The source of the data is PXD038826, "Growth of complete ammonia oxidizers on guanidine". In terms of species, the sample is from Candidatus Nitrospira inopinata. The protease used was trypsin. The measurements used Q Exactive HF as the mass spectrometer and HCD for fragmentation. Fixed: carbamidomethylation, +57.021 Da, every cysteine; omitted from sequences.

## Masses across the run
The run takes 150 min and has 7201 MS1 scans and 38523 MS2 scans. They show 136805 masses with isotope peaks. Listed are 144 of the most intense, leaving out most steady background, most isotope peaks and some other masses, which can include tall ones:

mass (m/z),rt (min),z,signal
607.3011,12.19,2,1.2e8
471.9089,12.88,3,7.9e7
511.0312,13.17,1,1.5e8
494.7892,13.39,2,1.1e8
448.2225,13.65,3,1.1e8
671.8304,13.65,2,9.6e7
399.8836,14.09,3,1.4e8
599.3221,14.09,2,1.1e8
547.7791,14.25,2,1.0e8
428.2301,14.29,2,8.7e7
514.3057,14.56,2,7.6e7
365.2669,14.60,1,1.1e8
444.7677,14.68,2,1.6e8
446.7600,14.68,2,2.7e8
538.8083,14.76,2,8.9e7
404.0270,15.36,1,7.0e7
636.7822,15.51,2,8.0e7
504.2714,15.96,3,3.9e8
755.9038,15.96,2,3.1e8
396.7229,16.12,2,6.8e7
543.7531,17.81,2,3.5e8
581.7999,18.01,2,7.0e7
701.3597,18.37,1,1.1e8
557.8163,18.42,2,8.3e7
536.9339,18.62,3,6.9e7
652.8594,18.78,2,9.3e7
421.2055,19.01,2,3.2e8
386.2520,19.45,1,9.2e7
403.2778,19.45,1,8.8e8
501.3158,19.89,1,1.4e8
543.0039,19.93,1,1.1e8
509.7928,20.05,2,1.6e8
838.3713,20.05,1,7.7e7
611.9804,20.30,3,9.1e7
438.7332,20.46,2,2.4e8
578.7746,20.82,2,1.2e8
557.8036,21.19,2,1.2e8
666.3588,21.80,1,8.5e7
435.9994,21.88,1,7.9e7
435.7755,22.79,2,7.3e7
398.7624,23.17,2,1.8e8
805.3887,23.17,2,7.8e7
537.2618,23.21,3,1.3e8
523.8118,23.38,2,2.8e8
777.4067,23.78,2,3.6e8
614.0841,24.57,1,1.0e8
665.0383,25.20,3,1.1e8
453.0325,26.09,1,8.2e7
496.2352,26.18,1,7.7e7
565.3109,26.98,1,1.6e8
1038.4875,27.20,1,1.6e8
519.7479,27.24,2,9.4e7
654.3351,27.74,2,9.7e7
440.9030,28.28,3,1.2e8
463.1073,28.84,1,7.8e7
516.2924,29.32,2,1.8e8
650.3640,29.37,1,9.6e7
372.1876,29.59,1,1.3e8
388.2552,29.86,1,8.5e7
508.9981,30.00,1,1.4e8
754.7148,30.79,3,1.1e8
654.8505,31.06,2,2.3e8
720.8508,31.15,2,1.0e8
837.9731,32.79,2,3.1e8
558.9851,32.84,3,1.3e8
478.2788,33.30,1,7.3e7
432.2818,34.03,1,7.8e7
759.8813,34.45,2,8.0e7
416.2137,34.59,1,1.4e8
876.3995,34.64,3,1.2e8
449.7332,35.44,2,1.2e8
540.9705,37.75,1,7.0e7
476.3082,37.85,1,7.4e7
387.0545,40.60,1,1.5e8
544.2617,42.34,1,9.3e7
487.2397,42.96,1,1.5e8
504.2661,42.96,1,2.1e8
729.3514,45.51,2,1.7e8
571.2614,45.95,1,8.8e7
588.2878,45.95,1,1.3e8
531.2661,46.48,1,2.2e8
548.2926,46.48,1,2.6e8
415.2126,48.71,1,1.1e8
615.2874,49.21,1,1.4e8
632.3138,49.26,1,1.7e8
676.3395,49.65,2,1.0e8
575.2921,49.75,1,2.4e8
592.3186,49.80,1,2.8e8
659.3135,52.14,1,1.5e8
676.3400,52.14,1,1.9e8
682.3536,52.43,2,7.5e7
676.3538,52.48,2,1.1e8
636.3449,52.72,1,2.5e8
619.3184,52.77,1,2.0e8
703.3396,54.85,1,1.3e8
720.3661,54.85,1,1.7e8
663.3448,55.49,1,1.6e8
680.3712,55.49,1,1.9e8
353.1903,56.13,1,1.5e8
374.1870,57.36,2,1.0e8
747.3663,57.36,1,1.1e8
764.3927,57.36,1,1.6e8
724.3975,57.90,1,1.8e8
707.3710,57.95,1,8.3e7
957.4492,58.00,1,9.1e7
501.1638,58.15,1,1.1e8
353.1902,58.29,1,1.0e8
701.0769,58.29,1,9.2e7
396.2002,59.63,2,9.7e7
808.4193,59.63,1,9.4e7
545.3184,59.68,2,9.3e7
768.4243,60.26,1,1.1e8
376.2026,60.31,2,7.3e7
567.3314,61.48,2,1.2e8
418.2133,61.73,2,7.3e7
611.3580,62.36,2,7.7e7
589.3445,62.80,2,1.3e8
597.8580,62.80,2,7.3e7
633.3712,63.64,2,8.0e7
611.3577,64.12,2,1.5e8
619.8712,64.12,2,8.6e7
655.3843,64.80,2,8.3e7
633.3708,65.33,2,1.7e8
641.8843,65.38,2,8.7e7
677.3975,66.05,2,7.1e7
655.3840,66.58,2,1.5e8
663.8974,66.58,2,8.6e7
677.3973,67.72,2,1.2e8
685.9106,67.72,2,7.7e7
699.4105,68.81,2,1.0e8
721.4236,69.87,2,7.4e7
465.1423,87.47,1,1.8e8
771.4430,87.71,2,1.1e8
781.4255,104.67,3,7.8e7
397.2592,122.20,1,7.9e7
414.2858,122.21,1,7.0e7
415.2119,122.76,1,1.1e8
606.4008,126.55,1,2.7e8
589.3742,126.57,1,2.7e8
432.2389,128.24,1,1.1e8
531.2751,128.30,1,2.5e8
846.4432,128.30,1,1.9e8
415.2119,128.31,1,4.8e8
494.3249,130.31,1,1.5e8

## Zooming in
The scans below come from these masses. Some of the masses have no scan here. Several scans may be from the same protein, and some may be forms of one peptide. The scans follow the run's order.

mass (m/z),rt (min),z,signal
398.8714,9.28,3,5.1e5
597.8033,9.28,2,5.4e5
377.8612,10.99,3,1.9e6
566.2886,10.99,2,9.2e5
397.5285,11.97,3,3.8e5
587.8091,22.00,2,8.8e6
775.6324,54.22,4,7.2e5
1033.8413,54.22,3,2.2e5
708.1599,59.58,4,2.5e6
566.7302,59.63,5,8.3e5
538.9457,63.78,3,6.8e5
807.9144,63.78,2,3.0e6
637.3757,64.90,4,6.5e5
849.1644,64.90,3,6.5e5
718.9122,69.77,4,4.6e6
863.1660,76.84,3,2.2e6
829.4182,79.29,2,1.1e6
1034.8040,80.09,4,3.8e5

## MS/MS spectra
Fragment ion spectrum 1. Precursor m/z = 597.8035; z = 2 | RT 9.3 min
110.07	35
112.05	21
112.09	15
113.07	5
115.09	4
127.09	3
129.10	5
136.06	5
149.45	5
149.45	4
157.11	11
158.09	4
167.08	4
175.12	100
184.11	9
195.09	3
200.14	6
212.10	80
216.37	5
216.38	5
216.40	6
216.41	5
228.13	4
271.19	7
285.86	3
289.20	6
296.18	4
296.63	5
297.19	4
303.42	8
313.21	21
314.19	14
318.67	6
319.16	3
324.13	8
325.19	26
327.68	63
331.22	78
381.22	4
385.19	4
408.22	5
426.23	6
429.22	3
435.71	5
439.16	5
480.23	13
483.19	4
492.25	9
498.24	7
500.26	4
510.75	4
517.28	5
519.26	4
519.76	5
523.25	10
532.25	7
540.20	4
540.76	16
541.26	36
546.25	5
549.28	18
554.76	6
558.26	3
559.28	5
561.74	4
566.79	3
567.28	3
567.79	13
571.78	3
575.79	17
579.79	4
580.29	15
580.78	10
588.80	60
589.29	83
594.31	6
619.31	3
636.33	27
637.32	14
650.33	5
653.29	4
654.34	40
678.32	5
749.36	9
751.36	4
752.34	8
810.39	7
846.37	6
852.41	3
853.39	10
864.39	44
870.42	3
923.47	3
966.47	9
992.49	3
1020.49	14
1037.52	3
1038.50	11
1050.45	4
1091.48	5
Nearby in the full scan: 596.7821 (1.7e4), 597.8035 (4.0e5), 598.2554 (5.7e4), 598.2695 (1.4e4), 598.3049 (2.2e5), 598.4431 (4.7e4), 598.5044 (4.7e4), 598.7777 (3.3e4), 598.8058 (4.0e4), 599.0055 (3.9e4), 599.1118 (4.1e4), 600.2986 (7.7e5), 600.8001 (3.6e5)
Assignment: PNLTDHADRR
Match confidence: 99%
Peak assignments:
- y1, 175.12
- y2, 331.22
- y4, 517.28
- y5, 654.34
- y5^2+, 327.68
- y6^2+, 385.19
- y7, 870.42
- y7^2+, 435.71
- y8^2+, 492.25
- y9^2+, 549.28
- b2, 212.10
- b3, 325.19
- b4, 426.23
- b5, 541.26
- b6, 678.32
- b7, 749.36
- b8, 864.39
- b9, 1020.49
- b9^2+, 510.75
- y1-H2O, 157.11
- y1-NH3, 158.09
- y2-H2O, 313.21
- y2-NH3, 314.19
- y3-NH3, 429.22
- y4-NH3, 500.26
- y5-H2O, 636.33
- y5-NH3, 637.32
- y5-H2O^2+, 318.67
- y5-NH3^2+, 319.16
- y6-H2O, 751.36
- y6-NH3, 752.34
- y7-H2O, 852.41
- y7-NH3, 853.39
- y8-NH3, 966.47
- y9-NH3^2+, 540.76
- b4-H2O, 408.22
- b5-H2O, 523.25
- b8-H2O, 846.37
- a2, 184.11
- a3, 297.19
- a6, 650.33
- a9, 992.49
- precursor-H2O^2+, 588.80
- precursor-NH3^2+, 589.29
- int NL-CO, 200.14
- int NL, 228.13
- int DHA, 324.13
- int DHAD, 439.16
- int HADR, 480.23
- imm(H), 110.07
- imm(R-NH3), 112.09

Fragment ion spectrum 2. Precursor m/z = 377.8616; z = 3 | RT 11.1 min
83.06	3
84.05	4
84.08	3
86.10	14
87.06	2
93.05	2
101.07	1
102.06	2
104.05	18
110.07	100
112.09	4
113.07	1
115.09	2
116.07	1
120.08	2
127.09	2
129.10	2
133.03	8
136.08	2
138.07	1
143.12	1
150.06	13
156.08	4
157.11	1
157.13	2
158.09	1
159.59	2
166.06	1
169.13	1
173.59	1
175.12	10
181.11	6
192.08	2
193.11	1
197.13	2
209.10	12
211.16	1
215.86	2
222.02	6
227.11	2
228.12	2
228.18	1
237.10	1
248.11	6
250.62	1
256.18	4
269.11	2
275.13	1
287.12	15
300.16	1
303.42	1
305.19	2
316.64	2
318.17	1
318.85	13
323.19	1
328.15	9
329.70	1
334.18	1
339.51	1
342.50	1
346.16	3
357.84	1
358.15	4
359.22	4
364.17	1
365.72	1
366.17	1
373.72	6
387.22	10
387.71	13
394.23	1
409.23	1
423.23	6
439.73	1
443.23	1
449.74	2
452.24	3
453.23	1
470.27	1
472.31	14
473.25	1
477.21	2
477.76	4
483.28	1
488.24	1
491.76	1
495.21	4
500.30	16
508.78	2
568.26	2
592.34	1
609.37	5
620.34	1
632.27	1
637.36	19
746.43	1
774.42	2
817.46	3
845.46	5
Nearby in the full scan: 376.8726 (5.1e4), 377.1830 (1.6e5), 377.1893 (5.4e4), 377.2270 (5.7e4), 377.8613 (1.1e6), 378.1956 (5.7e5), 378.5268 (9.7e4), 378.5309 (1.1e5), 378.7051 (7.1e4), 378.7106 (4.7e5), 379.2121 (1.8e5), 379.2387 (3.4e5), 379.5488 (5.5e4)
Assignment: RVMLHHAHM
Match confidence: 99%
Peak assignments:
- y1, 150.06
- y2, 287.12
- y3, 358.15
- y4, 495.21
- y4^2+, 248.11
- y5, 632.27
- y5^2+, 316.64
- y8^2+, 488.24
- b2, 256.18
- b3, 387.22
- b4, 500.30
- b5, 637.36
- b6, 774.42
- b6^2+, 387.71
- b7, 845.46
- b7^2+, 423.23
- b8^2+, 491.76
- y2-H2O, 269.11
- y4-H2O, 477.21
- b4-NH3, 483.28
- b5-NH3, 620.34
- a2, 228.18
- a3, 359.22
- a4, 472.31
- a5, 609.37
- a6, 746.43
- a7, 817.46
- int HA-CO, 181.11
- int HA, 209.10
- int HH, 275.13
- int HHA, 346.16
- imm(L/I), 86.10
- imm(M), 104.05
- imm(H), 110.07
- imm(R-NH3), 112.09

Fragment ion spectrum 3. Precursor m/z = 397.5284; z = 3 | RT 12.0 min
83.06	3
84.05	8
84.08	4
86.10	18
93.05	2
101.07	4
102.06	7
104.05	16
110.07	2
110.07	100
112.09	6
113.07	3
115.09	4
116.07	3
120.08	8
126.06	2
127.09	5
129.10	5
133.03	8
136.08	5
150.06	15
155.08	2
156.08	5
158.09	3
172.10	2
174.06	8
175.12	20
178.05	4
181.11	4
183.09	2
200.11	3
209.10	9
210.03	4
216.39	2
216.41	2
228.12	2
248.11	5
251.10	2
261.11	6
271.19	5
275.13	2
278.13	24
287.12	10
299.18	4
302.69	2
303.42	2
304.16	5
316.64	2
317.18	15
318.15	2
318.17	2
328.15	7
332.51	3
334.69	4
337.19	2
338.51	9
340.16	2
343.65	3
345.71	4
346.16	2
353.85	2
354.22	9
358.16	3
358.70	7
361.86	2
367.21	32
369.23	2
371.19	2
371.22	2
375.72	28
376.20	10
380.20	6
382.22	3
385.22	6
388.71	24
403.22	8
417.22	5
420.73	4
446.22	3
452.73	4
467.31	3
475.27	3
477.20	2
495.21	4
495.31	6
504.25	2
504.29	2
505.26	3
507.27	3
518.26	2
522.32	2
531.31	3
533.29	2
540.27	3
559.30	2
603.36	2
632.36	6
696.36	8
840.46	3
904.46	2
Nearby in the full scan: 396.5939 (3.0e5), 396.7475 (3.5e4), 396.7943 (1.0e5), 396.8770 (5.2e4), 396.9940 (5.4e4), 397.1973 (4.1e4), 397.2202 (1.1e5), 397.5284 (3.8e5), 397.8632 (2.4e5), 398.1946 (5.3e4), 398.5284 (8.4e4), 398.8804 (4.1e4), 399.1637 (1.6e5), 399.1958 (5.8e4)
Relative to scan 2, this peptide measures about 59.00 Da heavier. The peaks in common include scan 2's y1, y2, y3, y4, y4^2+ and y5^2+. Shifted by that mass, divided by the ion's charge: scan 2's b3 to 446.22, b4 to 559.30, b5 to 696.36, b6^2+ to 417.22, b7 to 904.46.
Assignment: [Carbamyl]-RVM[Oxidation]LHHAHM
Match confidence: 70%
Peak assignments:
- y1, 150.06
- y2, 287.12
- y3, 358.16
- y4, 495.21
- y4^2+, 248.11
- y5^2+, 316.64
- b1, 200.11
- b2, 299.18
- b3, 446.22
- b4, 559.30
- b5, 696.36
- b6^2+, 417.22
- b7, 904.46
- b7^2+, 452.73
- y4-H2O, 477.20
- b3-CH4SO, 382.22
- b4-CH4SO, 495.31
- b5-CH4SO, 632.36
- b7-CH4SO, 840.46
- a2, 271.19
- a4, 531.31
- precursor-CH4SO^3+, 376.20
- int HHA, 346.16
- imm(L/I), 86.10
- imm(M), 104.05
- imm(H), 110.07
- imm(R-NH3), 112.09

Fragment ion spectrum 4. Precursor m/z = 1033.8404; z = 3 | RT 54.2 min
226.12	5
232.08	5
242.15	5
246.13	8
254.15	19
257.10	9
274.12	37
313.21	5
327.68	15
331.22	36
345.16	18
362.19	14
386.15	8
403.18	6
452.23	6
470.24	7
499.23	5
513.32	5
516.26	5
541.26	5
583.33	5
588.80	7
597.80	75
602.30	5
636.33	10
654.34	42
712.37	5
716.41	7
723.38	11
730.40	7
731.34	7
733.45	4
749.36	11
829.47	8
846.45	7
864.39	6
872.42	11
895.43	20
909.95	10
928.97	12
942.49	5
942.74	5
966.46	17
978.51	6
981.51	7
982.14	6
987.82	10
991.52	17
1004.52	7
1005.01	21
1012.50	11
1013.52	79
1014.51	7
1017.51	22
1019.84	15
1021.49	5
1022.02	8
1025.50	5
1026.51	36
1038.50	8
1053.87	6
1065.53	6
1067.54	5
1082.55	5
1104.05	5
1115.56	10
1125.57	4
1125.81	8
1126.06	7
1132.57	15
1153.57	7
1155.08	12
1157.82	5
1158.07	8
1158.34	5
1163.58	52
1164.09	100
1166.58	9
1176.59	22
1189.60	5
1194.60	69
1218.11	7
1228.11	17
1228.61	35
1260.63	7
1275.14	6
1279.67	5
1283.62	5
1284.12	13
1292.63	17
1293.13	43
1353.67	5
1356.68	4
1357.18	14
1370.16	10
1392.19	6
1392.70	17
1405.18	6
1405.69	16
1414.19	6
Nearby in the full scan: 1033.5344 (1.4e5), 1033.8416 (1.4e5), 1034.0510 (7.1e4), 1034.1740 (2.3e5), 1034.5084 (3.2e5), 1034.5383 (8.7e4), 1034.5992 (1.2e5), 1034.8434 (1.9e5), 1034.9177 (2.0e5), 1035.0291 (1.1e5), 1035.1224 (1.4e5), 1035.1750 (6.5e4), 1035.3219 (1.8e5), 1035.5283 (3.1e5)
Against scan 1, the neutral mass is about 1904.91 Da heavier. Recurring here: scan 1's y2, y5 and y5^2+.
Assignment: LCAK[Carbamyl]EEPWSVIFVSTDPNLTDHADRR
Match confidence: 90%
Peak assignments:
- y2, 331.22
- y5, 654.34
- y5^2+, 327.68
- y10, 1194.60
- y10^2+, 597.80
- y13^2+, 749.36
- y15^2+, 872.42
- y16^2+, 928.97
- y17^2+, 978.51
- y18^2+, 1022.02
- y20^2+, 1163.58
- y21^2+, 1228.11
- y22^2+, 1292.63
- b2, 274.12
- b3, 345.16
- b4, 516.26
- b11, 1356.68
- b19^2+, 1115.56
- y2-H2O, 313.21
- y5-H2O, 636.33
- y10-H2O, 1176.59
- y10-H2O^2+, 588.80
- y20-NH3^2+, 1155.08
- y22-NH3^2+, 1284.12
- y24-NH3^2+, 1405.18
- b4-NH3, 499.23
- a2, 246.13
- int CA, 232.08
- int CAK[Carbamyl], 403.18
- int PWSV, 470.24
- int PNLTD, 541.26
- int PWSVI, 583.33
- int PWSVIF, 730.40
- y20^2+ iso1, 1164.09
- y21^2+ iso1, 1228.61
- y22^2+ iso1, 1293.13
- y24-NH3^2+ iso1, 1405.69

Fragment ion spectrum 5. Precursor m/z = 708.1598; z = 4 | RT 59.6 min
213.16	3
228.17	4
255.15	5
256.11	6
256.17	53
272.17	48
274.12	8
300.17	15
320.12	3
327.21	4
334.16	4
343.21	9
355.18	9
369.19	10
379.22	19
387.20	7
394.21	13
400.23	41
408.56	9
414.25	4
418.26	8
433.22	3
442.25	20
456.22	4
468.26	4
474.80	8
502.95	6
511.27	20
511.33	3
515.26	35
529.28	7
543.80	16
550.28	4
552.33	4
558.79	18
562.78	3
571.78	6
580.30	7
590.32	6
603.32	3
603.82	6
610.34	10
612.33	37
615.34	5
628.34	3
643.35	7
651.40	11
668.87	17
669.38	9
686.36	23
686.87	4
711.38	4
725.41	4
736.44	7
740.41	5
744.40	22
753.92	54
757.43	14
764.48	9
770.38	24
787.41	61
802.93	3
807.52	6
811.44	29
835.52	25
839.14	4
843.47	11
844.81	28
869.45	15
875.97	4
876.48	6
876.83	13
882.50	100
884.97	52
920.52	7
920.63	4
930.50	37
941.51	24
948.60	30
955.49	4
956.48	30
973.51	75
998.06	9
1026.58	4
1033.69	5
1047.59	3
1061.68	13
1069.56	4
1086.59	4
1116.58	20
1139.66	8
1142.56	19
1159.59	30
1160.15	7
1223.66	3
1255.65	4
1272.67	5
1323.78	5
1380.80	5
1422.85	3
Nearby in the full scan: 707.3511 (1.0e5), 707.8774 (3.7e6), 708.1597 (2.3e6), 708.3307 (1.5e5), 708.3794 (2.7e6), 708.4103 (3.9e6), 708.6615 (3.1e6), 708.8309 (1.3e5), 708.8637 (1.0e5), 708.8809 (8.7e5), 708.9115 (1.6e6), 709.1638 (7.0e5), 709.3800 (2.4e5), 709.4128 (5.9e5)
Assignment: AILGRPQVLIFDGLIHSLEPSLRER
Match confidence: 98%
Peak assignments:
- y6, 757.43
- y6^2+, 379.22
- y9, 1086.59
- y9^2+, 543.80
- y10, 1223.66
- y10^2+, 612.33
- y10^3+, 408.56
- y11^2+, 668.87
- y12^2+, 725.41
- y13^2+, 753.92
- y13^3+, 502.95
- y14^2+, 811.44
- y15^2+, 884.97
- y15^3+, 590.32
- y16^2+, 941.51
- y17^2+, 998.06
- y18^2+, 1047.59
- y20^2+, 1160.15
- y22^3+, 844.81
- y23^3+, 882.50
- b5, 511.33
- b7, 736.44
- b8, 835.52
- b8^2+, 418.26
- b9, 948.60
- b9^2+, 474.80
- b10, 1061.68
- b12, 1323.78
- b13, 1380.80
- y5-NH3, 643.35
- y6-NH3, 740.41
- y7-NH3, 869.45
- y9-NH3, 1069.56
- y10-H2O^2+, 603.32
- y10-NH3^2+, 603.82
- y14-NH3^2+, 802.93
- y15-H2O^2+, 875.97
- a8, 807.52
- a10, 1033.69
- int VL, 213.16
- int FDG, 320.12
- int LGR, 327.21
- y15-H2O^2+ iso1, 876.48

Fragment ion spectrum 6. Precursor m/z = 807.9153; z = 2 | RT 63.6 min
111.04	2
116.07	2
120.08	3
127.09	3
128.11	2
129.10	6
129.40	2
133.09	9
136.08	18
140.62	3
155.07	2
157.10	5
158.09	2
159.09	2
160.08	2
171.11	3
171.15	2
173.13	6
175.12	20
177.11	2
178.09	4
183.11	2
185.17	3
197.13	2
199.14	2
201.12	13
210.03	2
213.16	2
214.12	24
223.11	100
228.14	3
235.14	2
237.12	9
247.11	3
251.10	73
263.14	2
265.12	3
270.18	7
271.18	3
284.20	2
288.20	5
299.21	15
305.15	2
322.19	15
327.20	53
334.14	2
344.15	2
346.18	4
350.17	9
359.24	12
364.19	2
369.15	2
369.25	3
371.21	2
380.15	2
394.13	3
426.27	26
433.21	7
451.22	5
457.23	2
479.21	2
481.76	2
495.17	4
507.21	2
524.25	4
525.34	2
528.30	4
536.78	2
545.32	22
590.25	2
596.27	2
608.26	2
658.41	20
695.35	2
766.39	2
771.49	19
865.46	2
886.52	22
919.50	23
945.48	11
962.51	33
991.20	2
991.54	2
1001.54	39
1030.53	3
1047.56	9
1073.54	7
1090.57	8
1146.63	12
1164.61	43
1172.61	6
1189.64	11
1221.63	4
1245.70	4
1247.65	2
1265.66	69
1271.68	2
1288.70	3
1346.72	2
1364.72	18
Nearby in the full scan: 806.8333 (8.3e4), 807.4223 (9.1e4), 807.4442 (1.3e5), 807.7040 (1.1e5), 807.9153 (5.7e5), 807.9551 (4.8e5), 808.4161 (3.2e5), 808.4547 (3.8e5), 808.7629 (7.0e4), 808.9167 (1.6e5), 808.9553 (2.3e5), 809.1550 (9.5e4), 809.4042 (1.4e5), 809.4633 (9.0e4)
Assignment: SYVTYDDIIWALR
Match confidence: 99%
Peak assignments:
- y1, 175.12
- y2, 288.20
- y3, 359.24
- y4, 545.32
- y5, 658.41
- y6, 771.49
- y7, 886.52
- y8, 1001.54
- y9, 1164.61
- y10, 1265.66
- y11, 1364.72
- b2, 251.10
- b3, 350.17
- b4, 451.22
- y1-NH3, 158.09
- y2-NH3, 271.18
- y4-NH3, 528.30
- y10-H2O, 1247.65
- y11-H2O, 1346.72
- b4-H2O, 433.21
- b5-H2O, 596.27
- a2, 223.11
- int VT-CO, 173.13
- int VT-H2O, 183.11
- int VT, 201.12
- int YV-CO, 235.14
- int TY-CO, 237.12
- int YV, 263.14
- int TY, 265.12
- int DDI, 344.15
- int YVT-H2O, 346.18
- int YVT, 364.19
- int IWA, 371.21
- int TYD, 380.15
- int YDD, 394.13
- int DDII, 457.23
- int VTYD, 479.21
- int TYDD, 495.17
- int YDDI, 507.21
- imm(Y), 136.08
- imm(W), 159.09

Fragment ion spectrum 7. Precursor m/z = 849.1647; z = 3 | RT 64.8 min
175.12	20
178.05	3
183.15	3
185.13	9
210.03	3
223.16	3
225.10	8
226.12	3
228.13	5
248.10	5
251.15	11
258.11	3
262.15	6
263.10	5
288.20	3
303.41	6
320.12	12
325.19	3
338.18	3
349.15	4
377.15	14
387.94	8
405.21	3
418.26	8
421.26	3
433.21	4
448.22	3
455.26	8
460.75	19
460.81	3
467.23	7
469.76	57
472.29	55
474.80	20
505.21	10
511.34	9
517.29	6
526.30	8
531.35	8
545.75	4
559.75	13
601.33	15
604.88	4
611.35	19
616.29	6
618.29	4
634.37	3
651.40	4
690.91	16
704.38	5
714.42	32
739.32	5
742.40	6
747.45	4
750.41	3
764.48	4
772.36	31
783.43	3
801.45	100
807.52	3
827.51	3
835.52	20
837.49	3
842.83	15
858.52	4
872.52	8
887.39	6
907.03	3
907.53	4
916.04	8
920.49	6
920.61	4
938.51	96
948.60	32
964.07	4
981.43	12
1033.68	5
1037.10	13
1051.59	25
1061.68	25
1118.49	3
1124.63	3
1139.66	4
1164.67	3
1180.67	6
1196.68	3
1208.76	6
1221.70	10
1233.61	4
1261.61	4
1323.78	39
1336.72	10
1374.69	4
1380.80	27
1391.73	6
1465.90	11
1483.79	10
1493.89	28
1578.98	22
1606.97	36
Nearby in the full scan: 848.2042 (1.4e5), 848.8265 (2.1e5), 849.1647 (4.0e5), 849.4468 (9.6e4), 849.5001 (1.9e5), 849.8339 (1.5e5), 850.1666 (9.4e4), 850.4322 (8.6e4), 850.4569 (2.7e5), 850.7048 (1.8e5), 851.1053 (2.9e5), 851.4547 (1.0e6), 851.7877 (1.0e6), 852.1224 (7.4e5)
Assignment: AILGRPQVLIFDGLIHSLEPSLR with an M+1 precursor
Match confidence: 99%
Peak assignments:
- y1, 175.12
- y2, 288.20
- y4, 472.29
- y5, 601.33
- y6, 714.42
- y7, 801.45
- y8, 938.51
- y8^2+, 469.76
- y9, 1051.59
- y9^2+, 526.30
- y10, 1164.67
- y11, 1221.70
- y11^2+, 611.35
- y12, 1336.72
- y13, 1483.79
- y13^2+, 742.40
- y21^2+, 1180.67
- b2, 185.13
- b5, 511.34
- b8, 835.52
- b8^2+, 418.26
- b9, 948.60
- b9^2+, 474.80
- b10, 1061.68
- b10^2+, 531.35
- b11, 1208.76
- b11^2+, 604.88
- b12, 1323.78
- b13, 1380.80
- b13^2+, 690.91
- b14, 1493.89
- b14^2+, 747.45
- b15, 1606.97
- b16^2+, 872.52
- b17^2+, 916.04
- b19^2+, 1037.10
- y4-NH3, 455.26
- y4-NH3^2+, 228.13
- y7-H2O, 783.43
- y8-H2O, 920.49
- y8-H2O^2+, 460.75
- y9-H2O^2+, 517.29
- b17-H2O^2+, 907.03
- b18-NH3^2+, 964.07
- a8, 807.52
- a9, 920.61
- a10, 1033.68
- a14, 1465.90
- a15, 1578.98
- precursor-H2O^3+, 842.83
- int IH-CO, 223.16
- int HS, 225.10
- int PQ, 226.12
- int IH, 251.15
- int FD, 263.10
- int FDG, 320.12
- int PQV, 325.19
- int IHS, 338.18
- int GLIH, 421.26
- int IFDG, 433.21
- int HSLE, 467.23
- b17-H2O^2+ iso1, 907.53

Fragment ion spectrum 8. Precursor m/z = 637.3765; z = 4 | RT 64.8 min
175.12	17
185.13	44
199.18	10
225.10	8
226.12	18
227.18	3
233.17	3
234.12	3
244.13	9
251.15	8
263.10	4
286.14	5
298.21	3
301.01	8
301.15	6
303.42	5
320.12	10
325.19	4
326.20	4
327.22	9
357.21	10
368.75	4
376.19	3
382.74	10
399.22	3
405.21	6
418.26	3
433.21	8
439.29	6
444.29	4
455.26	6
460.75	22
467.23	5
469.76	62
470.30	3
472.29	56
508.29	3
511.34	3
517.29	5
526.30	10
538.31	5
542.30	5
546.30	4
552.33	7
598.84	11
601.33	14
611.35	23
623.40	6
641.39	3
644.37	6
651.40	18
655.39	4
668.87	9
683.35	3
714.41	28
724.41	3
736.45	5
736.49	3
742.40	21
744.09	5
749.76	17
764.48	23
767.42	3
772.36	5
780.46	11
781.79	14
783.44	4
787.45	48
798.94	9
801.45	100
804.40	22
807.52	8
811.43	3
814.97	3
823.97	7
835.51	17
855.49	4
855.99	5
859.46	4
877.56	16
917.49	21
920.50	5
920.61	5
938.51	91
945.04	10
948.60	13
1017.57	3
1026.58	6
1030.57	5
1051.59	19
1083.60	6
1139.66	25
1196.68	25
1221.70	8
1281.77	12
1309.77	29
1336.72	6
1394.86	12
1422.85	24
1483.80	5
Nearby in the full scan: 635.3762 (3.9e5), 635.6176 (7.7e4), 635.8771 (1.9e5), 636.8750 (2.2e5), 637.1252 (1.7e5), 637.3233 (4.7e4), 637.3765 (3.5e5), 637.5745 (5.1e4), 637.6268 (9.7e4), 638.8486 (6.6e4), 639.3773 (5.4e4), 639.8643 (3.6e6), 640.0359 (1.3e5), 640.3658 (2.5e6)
Assignment: AILGRPQVLIFDGLIHSLEPSLR with an M+2 precursor
Match confidence: 99%
Peak assignments:
- y1, 175.12
- y4, 472.29
- y5, 601.33
- y6, 714.41
- y7, 801.45
- y8, 938.51
- y8^2+, 469.76
- y9, 1051.59
- y9^2+, 526.30
- y11, 1221.70
- y11^2+, 611.35
- y12, 1336.72
- y12^2+, 668.87
- y13, 1483.80
- y13^2+, 742.40
- y14^2+, 798.94
- y15^2+, 855.49
- y18^2+, 1017.57
- y20^3+, 749.76
- y21^3+, 787.45
- b2, 185.13
- b3, 298.21
- b5, 511.34
- b7, 736.45
- b8, 835.51
- b8^2+, 418.26
- b9, 948.60
- y4-NH3, 455.26
- y7-H2O, 783.44
- y8-H2O, 920.50
- y8-H2O^2+, 460.75
- y9-H2O^2+, 517.29
- a8, 807.52
- a9, 920.61
- int IL-CO, 199.18
- int HS, 225.10
- int PQ, 226.12
- int IL, 227.18
- int IH, 251.15
- int FD, 263.10
- int DGL, 286.14
- int FDG, 320.12
- int PQV, 325.19
- int LGR, 327.22
- int IFD, 376.19
- int DGLI, 399.22
- int IFDG, 433.21
- int HSLE, 467.23
- y15^2+ iso1, 855.99

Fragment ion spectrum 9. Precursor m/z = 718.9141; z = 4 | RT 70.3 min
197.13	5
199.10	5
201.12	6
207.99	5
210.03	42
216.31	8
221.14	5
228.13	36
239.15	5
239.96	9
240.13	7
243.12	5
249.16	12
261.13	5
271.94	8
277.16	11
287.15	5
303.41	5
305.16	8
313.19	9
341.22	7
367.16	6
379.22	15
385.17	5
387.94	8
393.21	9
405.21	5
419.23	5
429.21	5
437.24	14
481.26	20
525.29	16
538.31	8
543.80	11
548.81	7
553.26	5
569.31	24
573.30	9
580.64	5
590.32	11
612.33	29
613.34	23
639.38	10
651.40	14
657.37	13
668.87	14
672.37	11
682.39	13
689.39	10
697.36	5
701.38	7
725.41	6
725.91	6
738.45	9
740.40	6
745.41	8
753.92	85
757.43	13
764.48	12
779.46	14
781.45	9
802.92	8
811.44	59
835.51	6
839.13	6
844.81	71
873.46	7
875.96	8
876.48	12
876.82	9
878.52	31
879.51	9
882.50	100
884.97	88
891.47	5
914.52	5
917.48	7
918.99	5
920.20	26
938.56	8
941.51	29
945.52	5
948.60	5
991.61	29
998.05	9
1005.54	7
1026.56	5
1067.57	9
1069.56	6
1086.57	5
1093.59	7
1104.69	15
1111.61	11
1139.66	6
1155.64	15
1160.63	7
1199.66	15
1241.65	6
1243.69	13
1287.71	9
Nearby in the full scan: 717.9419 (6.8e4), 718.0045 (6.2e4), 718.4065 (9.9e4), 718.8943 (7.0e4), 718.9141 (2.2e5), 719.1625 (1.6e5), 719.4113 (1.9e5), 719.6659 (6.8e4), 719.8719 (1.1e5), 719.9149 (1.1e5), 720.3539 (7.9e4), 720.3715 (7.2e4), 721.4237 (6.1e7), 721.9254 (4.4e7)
Compared with scan 5, the neutral mass is about 43.02 Da heavier. Recurring here: scan 5's y13^2+, y14^2+, y15^2+, y15^3+, y16^2+, y17^2+, y22^3+ and y23^3+. Shifted by that mass: scan 5's b7 to 779.46, b8 to 878.52, b9 to 991.61, b10 to 1104.69.
Assignment: [Carbamyl]-AILGRPQVLIFDGLIHSLEPSLRER
Match confidence: 80%
Peak assignments:
- y6, 757.43
- y6^2+, 379.22
- y9^2+, 543.80
- y10^2+, 612.33
- y11^2+, 668.87
- y12^2+, 725.41
- y13^2+, 753.92
- y14^2+, 811.44
- y15^2+, 884.97
- y15^3+, 590.32
- y16^2+, 941.51
- y17^2+, 998.05
- y19^2+, 1111.61
- y22^3+, 844.81
- y23^3+, 882.50
- y24^3+, 920.20
- b2, 228.13
- b3, 341.22
- b6, 651.40
- b7, 779.46
- b8, 878.52
- b9, 991.61
- b10, 1104.69
- y6-NH3, 740.40
- y9-NH3, 1069.56
- y13-NH3^2+, 745.41
- y14-NH3^2+, 802.92
- y15-H2O^2+, 875.96
- int SL, 201.12
- y12^2+ iso1, 725.91

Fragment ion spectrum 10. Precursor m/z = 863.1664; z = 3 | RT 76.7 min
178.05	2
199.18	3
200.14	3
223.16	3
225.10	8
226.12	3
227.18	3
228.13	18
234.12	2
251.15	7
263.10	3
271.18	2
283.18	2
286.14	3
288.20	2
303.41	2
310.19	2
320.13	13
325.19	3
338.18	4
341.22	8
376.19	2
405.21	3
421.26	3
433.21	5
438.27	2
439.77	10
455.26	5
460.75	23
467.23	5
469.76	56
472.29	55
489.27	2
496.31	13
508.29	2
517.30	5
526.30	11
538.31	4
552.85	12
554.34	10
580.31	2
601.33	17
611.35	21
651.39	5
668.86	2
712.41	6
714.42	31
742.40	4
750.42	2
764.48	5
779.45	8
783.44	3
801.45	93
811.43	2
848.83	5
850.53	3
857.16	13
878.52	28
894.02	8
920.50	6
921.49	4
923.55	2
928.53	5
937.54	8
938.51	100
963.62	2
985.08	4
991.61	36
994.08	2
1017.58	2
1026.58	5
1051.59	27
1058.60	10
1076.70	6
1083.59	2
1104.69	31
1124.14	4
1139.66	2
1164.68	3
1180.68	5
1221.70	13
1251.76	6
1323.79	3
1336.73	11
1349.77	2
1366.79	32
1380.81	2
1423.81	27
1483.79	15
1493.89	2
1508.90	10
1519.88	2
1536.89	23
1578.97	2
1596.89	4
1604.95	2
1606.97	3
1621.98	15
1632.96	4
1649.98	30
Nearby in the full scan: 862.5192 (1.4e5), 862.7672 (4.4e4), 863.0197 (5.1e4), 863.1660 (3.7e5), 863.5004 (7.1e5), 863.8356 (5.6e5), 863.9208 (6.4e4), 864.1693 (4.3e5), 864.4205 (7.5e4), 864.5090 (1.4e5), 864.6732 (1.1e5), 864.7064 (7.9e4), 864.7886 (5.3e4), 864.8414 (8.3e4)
Assignment: [Carbamyl]-AILGRPQVLIFDGLIHSLEPSLR
Match confidence: 70%
Peak assignments:
- y2, 288.20
- y4, 472.29
- y5, 601.33
- y6, 714.42
- y7, 801.45
- y8, 938.51
- y8^2+, 469.76
- y9, 1051.59
- y9^2+, 526.30
- y10, 1164.68
- y11, 1221.70
- y11^2+, 611.35
- y12, 1336.73
- y12^2+, 668.86
- y13, 1483.79
- y13^2+, 742.40
- y14, 1596.89
- y18^2+, 1017.58
- y20^2+, 1124.14
- y21^2+, 1180.68
- b2, 228.13
- b3, 341.22
- b5, 554.34
- b6, 651.39
- b7, 779.45
- b8, 878.52
- b8^2+, 439.77
- b9, 991.61
- b9^2+, 496.31
- b10, 1104.69
- b10^2+, 552.85
- b11, 1251.76
- b12, 1366.79
- b13, 1423.81
- b13^2+, 712.41
- b14, 1536.89
- b15, 1649.98
- b16^2+, 894.02
- b17^2+, 937.54
- b18^2+, 994.08
- b19^2+, 1058.60
- y2-NH3, 271.18
- y4-NH3, 455.26
- y7-H2O, 783.44
- y8-H2O, 920.50
- y8-NH3, 921.49
- y8-H2O^2+, 460.75
- y9-H2O^2+, 517.30
- b12-NH3, 1349.77
- b14-NH3, 1519.88
- b15-NH3, 1632.96
- b17-H2O^2+, 928.53
- b18-H2O^2+, 985.08
- a2, 200.14
- a8, 850.53
- a9, 963.62
- a10, 1076.70
- a14, 1508.90
- a15, 1621.98
- precursor-H2O^3+, 857.16
- int IL-CO, 199.18
- int IH-CO, 223.16
- int HS, 225.10
- int PQ, 226.12
- int IL, 227.18
- int IH, 251.15
- int FD, 263.10
- int DGL, 286.14
- int FDG, 320.13
- int PQV, 325.19
- int IHS, 338.18
- int IFD, 376.19
- int GLIH, 421.26
- int IFDG, 433.21
- int PQVL, 438.27
- int HSLE, 467.23
- int LIFD, 489.27

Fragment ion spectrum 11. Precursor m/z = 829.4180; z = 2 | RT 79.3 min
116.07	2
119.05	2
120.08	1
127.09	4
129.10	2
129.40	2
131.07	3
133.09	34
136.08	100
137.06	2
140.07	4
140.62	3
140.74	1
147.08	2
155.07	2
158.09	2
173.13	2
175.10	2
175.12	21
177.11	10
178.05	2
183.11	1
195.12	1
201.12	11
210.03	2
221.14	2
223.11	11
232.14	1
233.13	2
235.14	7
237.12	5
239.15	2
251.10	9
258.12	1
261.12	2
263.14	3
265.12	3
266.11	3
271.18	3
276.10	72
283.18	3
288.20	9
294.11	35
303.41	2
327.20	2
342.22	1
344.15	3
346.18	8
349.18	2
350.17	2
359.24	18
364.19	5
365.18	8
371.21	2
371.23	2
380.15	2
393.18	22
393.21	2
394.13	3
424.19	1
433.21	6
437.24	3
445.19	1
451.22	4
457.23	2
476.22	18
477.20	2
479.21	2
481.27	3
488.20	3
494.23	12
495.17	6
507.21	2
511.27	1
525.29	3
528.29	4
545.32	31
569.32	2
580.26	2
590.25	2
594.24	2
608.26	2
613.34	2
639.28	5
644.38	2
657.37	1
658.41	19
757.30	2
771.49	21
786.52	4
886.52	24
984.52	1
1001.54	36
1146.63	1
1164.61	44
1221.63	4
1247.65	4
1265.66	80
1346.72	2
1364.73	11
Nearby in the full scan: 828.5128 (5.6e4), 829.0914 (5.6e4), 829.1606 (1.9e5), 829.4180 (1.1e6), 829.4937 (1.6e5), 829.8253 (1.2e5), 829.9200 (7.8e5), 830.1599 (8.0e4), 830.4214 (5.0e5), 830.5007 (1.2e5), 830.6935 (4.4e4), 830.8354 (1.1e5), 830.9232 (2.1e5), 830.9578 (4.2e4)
Compared with scan 6, this peptide measures about 43.01 Da heavier. Shared peaks include that scan's y4, y5, y6, y7, y8, y9, y10 and y11. Shifted by that mass: that scan's b2 to 294.11, b3 to 393.18, b4 to 494.23.
Assignment: [Carbamyl]-SYVTYDDIIWALR
Match confidence: 90%
Peak assignments:
- y1, 175.12
- y2, 288.20
- y3, 359.24
- y4, 545.32
- y5, 658.41
- y6, 771.49
- y7, 886.52
- y8, 1001.54
- y9, 1164.61
- y10, 1265.66
- y11, 1364.73
- b2, 294.11
- b3, 393.18
- b4, 494.23
- y1-NH3, 158.09
- y2-NH3, 271.18
- y3-NH3, 342.22
- y4-NH3, 528.29
- y8-NH3, 984.52
- y10-H2O, 1247.65
- y11-H2O, 1346.72
- b2-H2O, 276.10
- b4-H2O, 476.22
- b5-H2O, 639.28
- a2, 266.11
- a3, 365.18
- int VT-CO, 173.13
- int VT-H2O, 183.11
- int VT, 201.12
- int YV-CO, 235.14
- int TY-CO, 237.12
- int WA, 258.12
- int YV, 263.14
- int TY, 265.12
- int DDI, 344.15
- int YVT-H2O, 346.18
- int YVT, 364.19
- int TYD, 380.15
- int YDD, 394.13
- int DDII, 457.23
- int VTYD, 479.21
- int TYDD, 495.17
- int YDDI, 507.21
- imm(Y), 136.08

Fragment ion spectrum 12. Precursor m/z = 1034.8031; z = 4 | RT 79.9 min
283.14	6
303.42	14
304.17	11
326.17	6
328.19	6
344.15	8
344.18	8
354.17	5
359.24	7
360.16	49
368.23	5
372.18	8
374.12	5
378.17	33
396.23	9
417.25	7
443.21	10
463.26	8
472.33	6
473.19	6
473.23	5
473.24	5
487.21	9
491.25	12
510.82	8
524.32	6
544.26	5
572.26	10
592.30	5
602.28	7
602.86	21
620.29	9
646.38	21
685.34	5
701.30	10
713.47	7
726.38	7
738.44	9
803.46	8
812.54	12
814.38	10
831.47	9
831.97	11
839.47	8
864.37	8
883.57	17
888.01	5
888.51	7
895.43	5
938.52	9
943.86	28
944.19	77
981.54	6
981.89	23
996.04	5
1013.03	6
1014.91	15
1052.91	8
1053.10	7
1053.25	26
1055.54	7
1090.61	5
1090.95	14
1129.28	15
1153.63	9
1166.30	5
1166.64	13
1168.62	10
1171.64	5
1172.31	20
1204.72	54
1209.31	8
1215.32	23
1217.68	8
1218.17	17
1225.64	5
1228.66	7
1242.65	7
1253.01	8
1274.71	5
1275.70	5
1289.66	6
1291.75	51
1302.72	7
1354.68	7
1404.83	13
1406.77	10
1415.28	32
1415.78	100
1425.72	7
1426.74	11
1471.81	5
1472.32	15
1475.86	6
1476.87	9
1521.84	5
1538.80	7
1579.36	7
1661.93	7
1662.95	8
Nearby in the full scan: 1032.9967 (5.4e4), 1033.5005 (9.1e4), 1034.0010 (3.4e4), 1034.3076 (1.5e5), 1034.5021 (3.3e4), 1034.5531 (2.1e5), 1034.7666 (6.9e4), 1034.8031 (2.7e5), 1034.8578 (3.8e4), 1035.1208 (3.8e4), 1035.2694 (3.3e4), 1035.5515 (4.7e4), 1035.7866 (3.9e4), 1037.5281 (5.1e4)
Assignment: FTELEEDIDVLPQGIKSDISELGEAISPSHAVQILLAR with an M+3 precursor
Match confidence: 98%
Peak assignments:
- y3, 359.24
- y4, 472.33
- y6, 713.47
- y7, 812.54
- y8, 883.57
- y9^2+, 510.82
- y11, 1204.72
- y11^2+, 602.86
- y12, 1291.75
- y12^2+, 646.38
- y13, 1404.83
- y14, 1475.86
- y14^2+, 738.44
- y16, 1661.93
- y16^2+, 831.47
- y17^2+, 888.01
- y19^2+, 996.04
- y22^2+, 1153.63
- y23^2+, 1217.68
- y25^2+, 1302.72
- y27^2+, 1415.28
- y27^3+, 943.86
- y28^2+, 1471.81
- y28^3+, 981.54
- y30^3+, 1052.91
- y31^3+, 1090.61
- b3, 378.17
- b4, 491.25
- b5, 620.29
- b7, 864.37
- y12-NH3, 1274.71
- y27-NH3^2+, 1406.77
- b3-H2O, 360.16
- b4-H2O, 473.24
- b5-H2O, 602.28
- a4, 463.26
- a5, 592.30
- int PQG, 283.14
- int TEL-H2O, 326.17
- int IDV, 328.19
- int DID, 344.15
- int TEL, 344.18
- int ELE-H2O, 354.17
- int ELE, 372.18
- int EED, 374.12
- int LPQG, 396.23
- int DIDV, 443.21
- int EDID, 473.19
- int LEED, 487.21
- int PQGIK, 524.32
- y16^2+ iso1, 831.97
- y17^2+ iso1, 888.51
- y27^3+ iso1, 944.19
- y30^3+ iso1, 1053.25
- y31^3+ iso1, 1090.95
- y23^2+ iso1, 1218.17
- y27^2+ iso1, 1415.78
- y28^2+ iso1, 1472.32
- y14 iso1, 1476.87

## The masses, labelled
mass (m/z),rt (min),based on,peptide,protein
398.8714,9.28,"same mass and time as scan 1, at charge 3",PNLTDHADRR,"Putative ABC-type transport system, ATPase and permease component (A0A0S4KQ57)"
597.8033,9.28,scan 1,PNLTDHADRR,"Putative ABC-type transport system, ATPase and permease component (A0A0S4KQ57)"
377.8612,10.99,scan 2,RVMLHHAHM,"Putative ABC-type transport system, ATPase and permease component (A0A0S4KQ57)"
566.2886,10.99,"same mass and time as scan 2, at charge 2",RVMLHHAHM,"Putative ABC-type transport system, ATPase and permease component (A0A0S4KQ57)"
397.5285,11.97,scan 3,[Carbamyl]-RVM[Oxidation]LHHAHM (uncertain),"Putative ABC-type transport system, ATPase and permease component (A0A0S4KQ57), if the peptide is right"
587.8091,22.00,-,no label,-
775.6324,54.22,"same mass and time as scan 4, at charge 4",LCAK[Carbamyl]EEPWSVIFVSTDPNLTDHADRR,"Putative ABC-type transport system, ATPase and permease component (A0A0S4KQ57)"
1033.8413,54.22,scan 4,LCAK[Carbamyl]EEPWSVIFVSTDPNLTDHADRR,"Putative ABC-type transport system, ATPase and permease component (A0A0S4KQ57)"
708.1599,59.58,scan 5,AILGRPQVLIFDGLIHSLEPSLRER,"Putative ABC-type transport system, ATPase and permease component (A0A0S4KQ57)"
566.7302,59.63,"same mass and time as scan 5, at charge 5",AILGRPQVLIFDGLIHSLEPSLRER,"Putative ABC-type transport system, ATPase and permease component (A0A0S4KQ57)"
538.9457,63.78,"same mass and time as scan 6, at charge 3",SYVTYDDIIWALR,"Putative ABC-type transport system, ATPase and permease component (A0A0S4KQ57)"
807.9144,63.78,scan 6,SYVTYDDIIWALR,"Putative ABC-type transport system, ATPase and permease component (A0A0S4KQ57)"
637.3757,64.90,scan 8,AILGRPQVLIFDGLIHSLEPSLR with an M+2 precursor,"Putative ABC-type transport system, ATPase and permease component (A0A0S4KQ57)"
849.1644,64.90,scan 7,AILGRPQVLIFDGLIHSLEPSLR with an M+1 precursor,"Putative ABC-type transport system, ATPase and permease component (A0A0S4KQ57)"
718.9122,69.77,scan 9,[Carbamyl]-AILGRPQVLIFDGLIHSLEPSLRER (uncertain),"Putative ABC-type transport system, ATPase and permease component (A0A0S4KQ57), if the peptide is right"
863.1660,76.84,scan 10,[Carbamyl]-AILGRPQVLIFDGLIHSLEPSLR (uncertain),"Putative ABC-type transport system, ATPase and permease component (A0A0S4KQ57), if the peptide is right"
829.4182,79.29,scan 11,[Carbamyl]-SYVTYDDIIWALR,"Putative ABC-type transport system, ATPase and permease component (A0A0S4KQ57)"
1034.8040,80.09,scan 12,FTELEEDIDVLPQGIKSDISELGEAISPSHAVQILLAR with an M+3 precursor,"Putative ABC-type transport system, ATPase and permease component (A0A0S4KQ57)"

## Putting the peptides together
- Scans 1, 2, 4, 5, 6, 7, 8, 11 and 12: 7 peptides of Putative ABC-type transport system, ATPase and permease component (NITINOP_0489, A0A0S4KQ57, Candidatus Nitrospira). These scans cover residues 445-520 and 525-558 of its 558 residues. Scans 3, 9 and 10 may belong here too.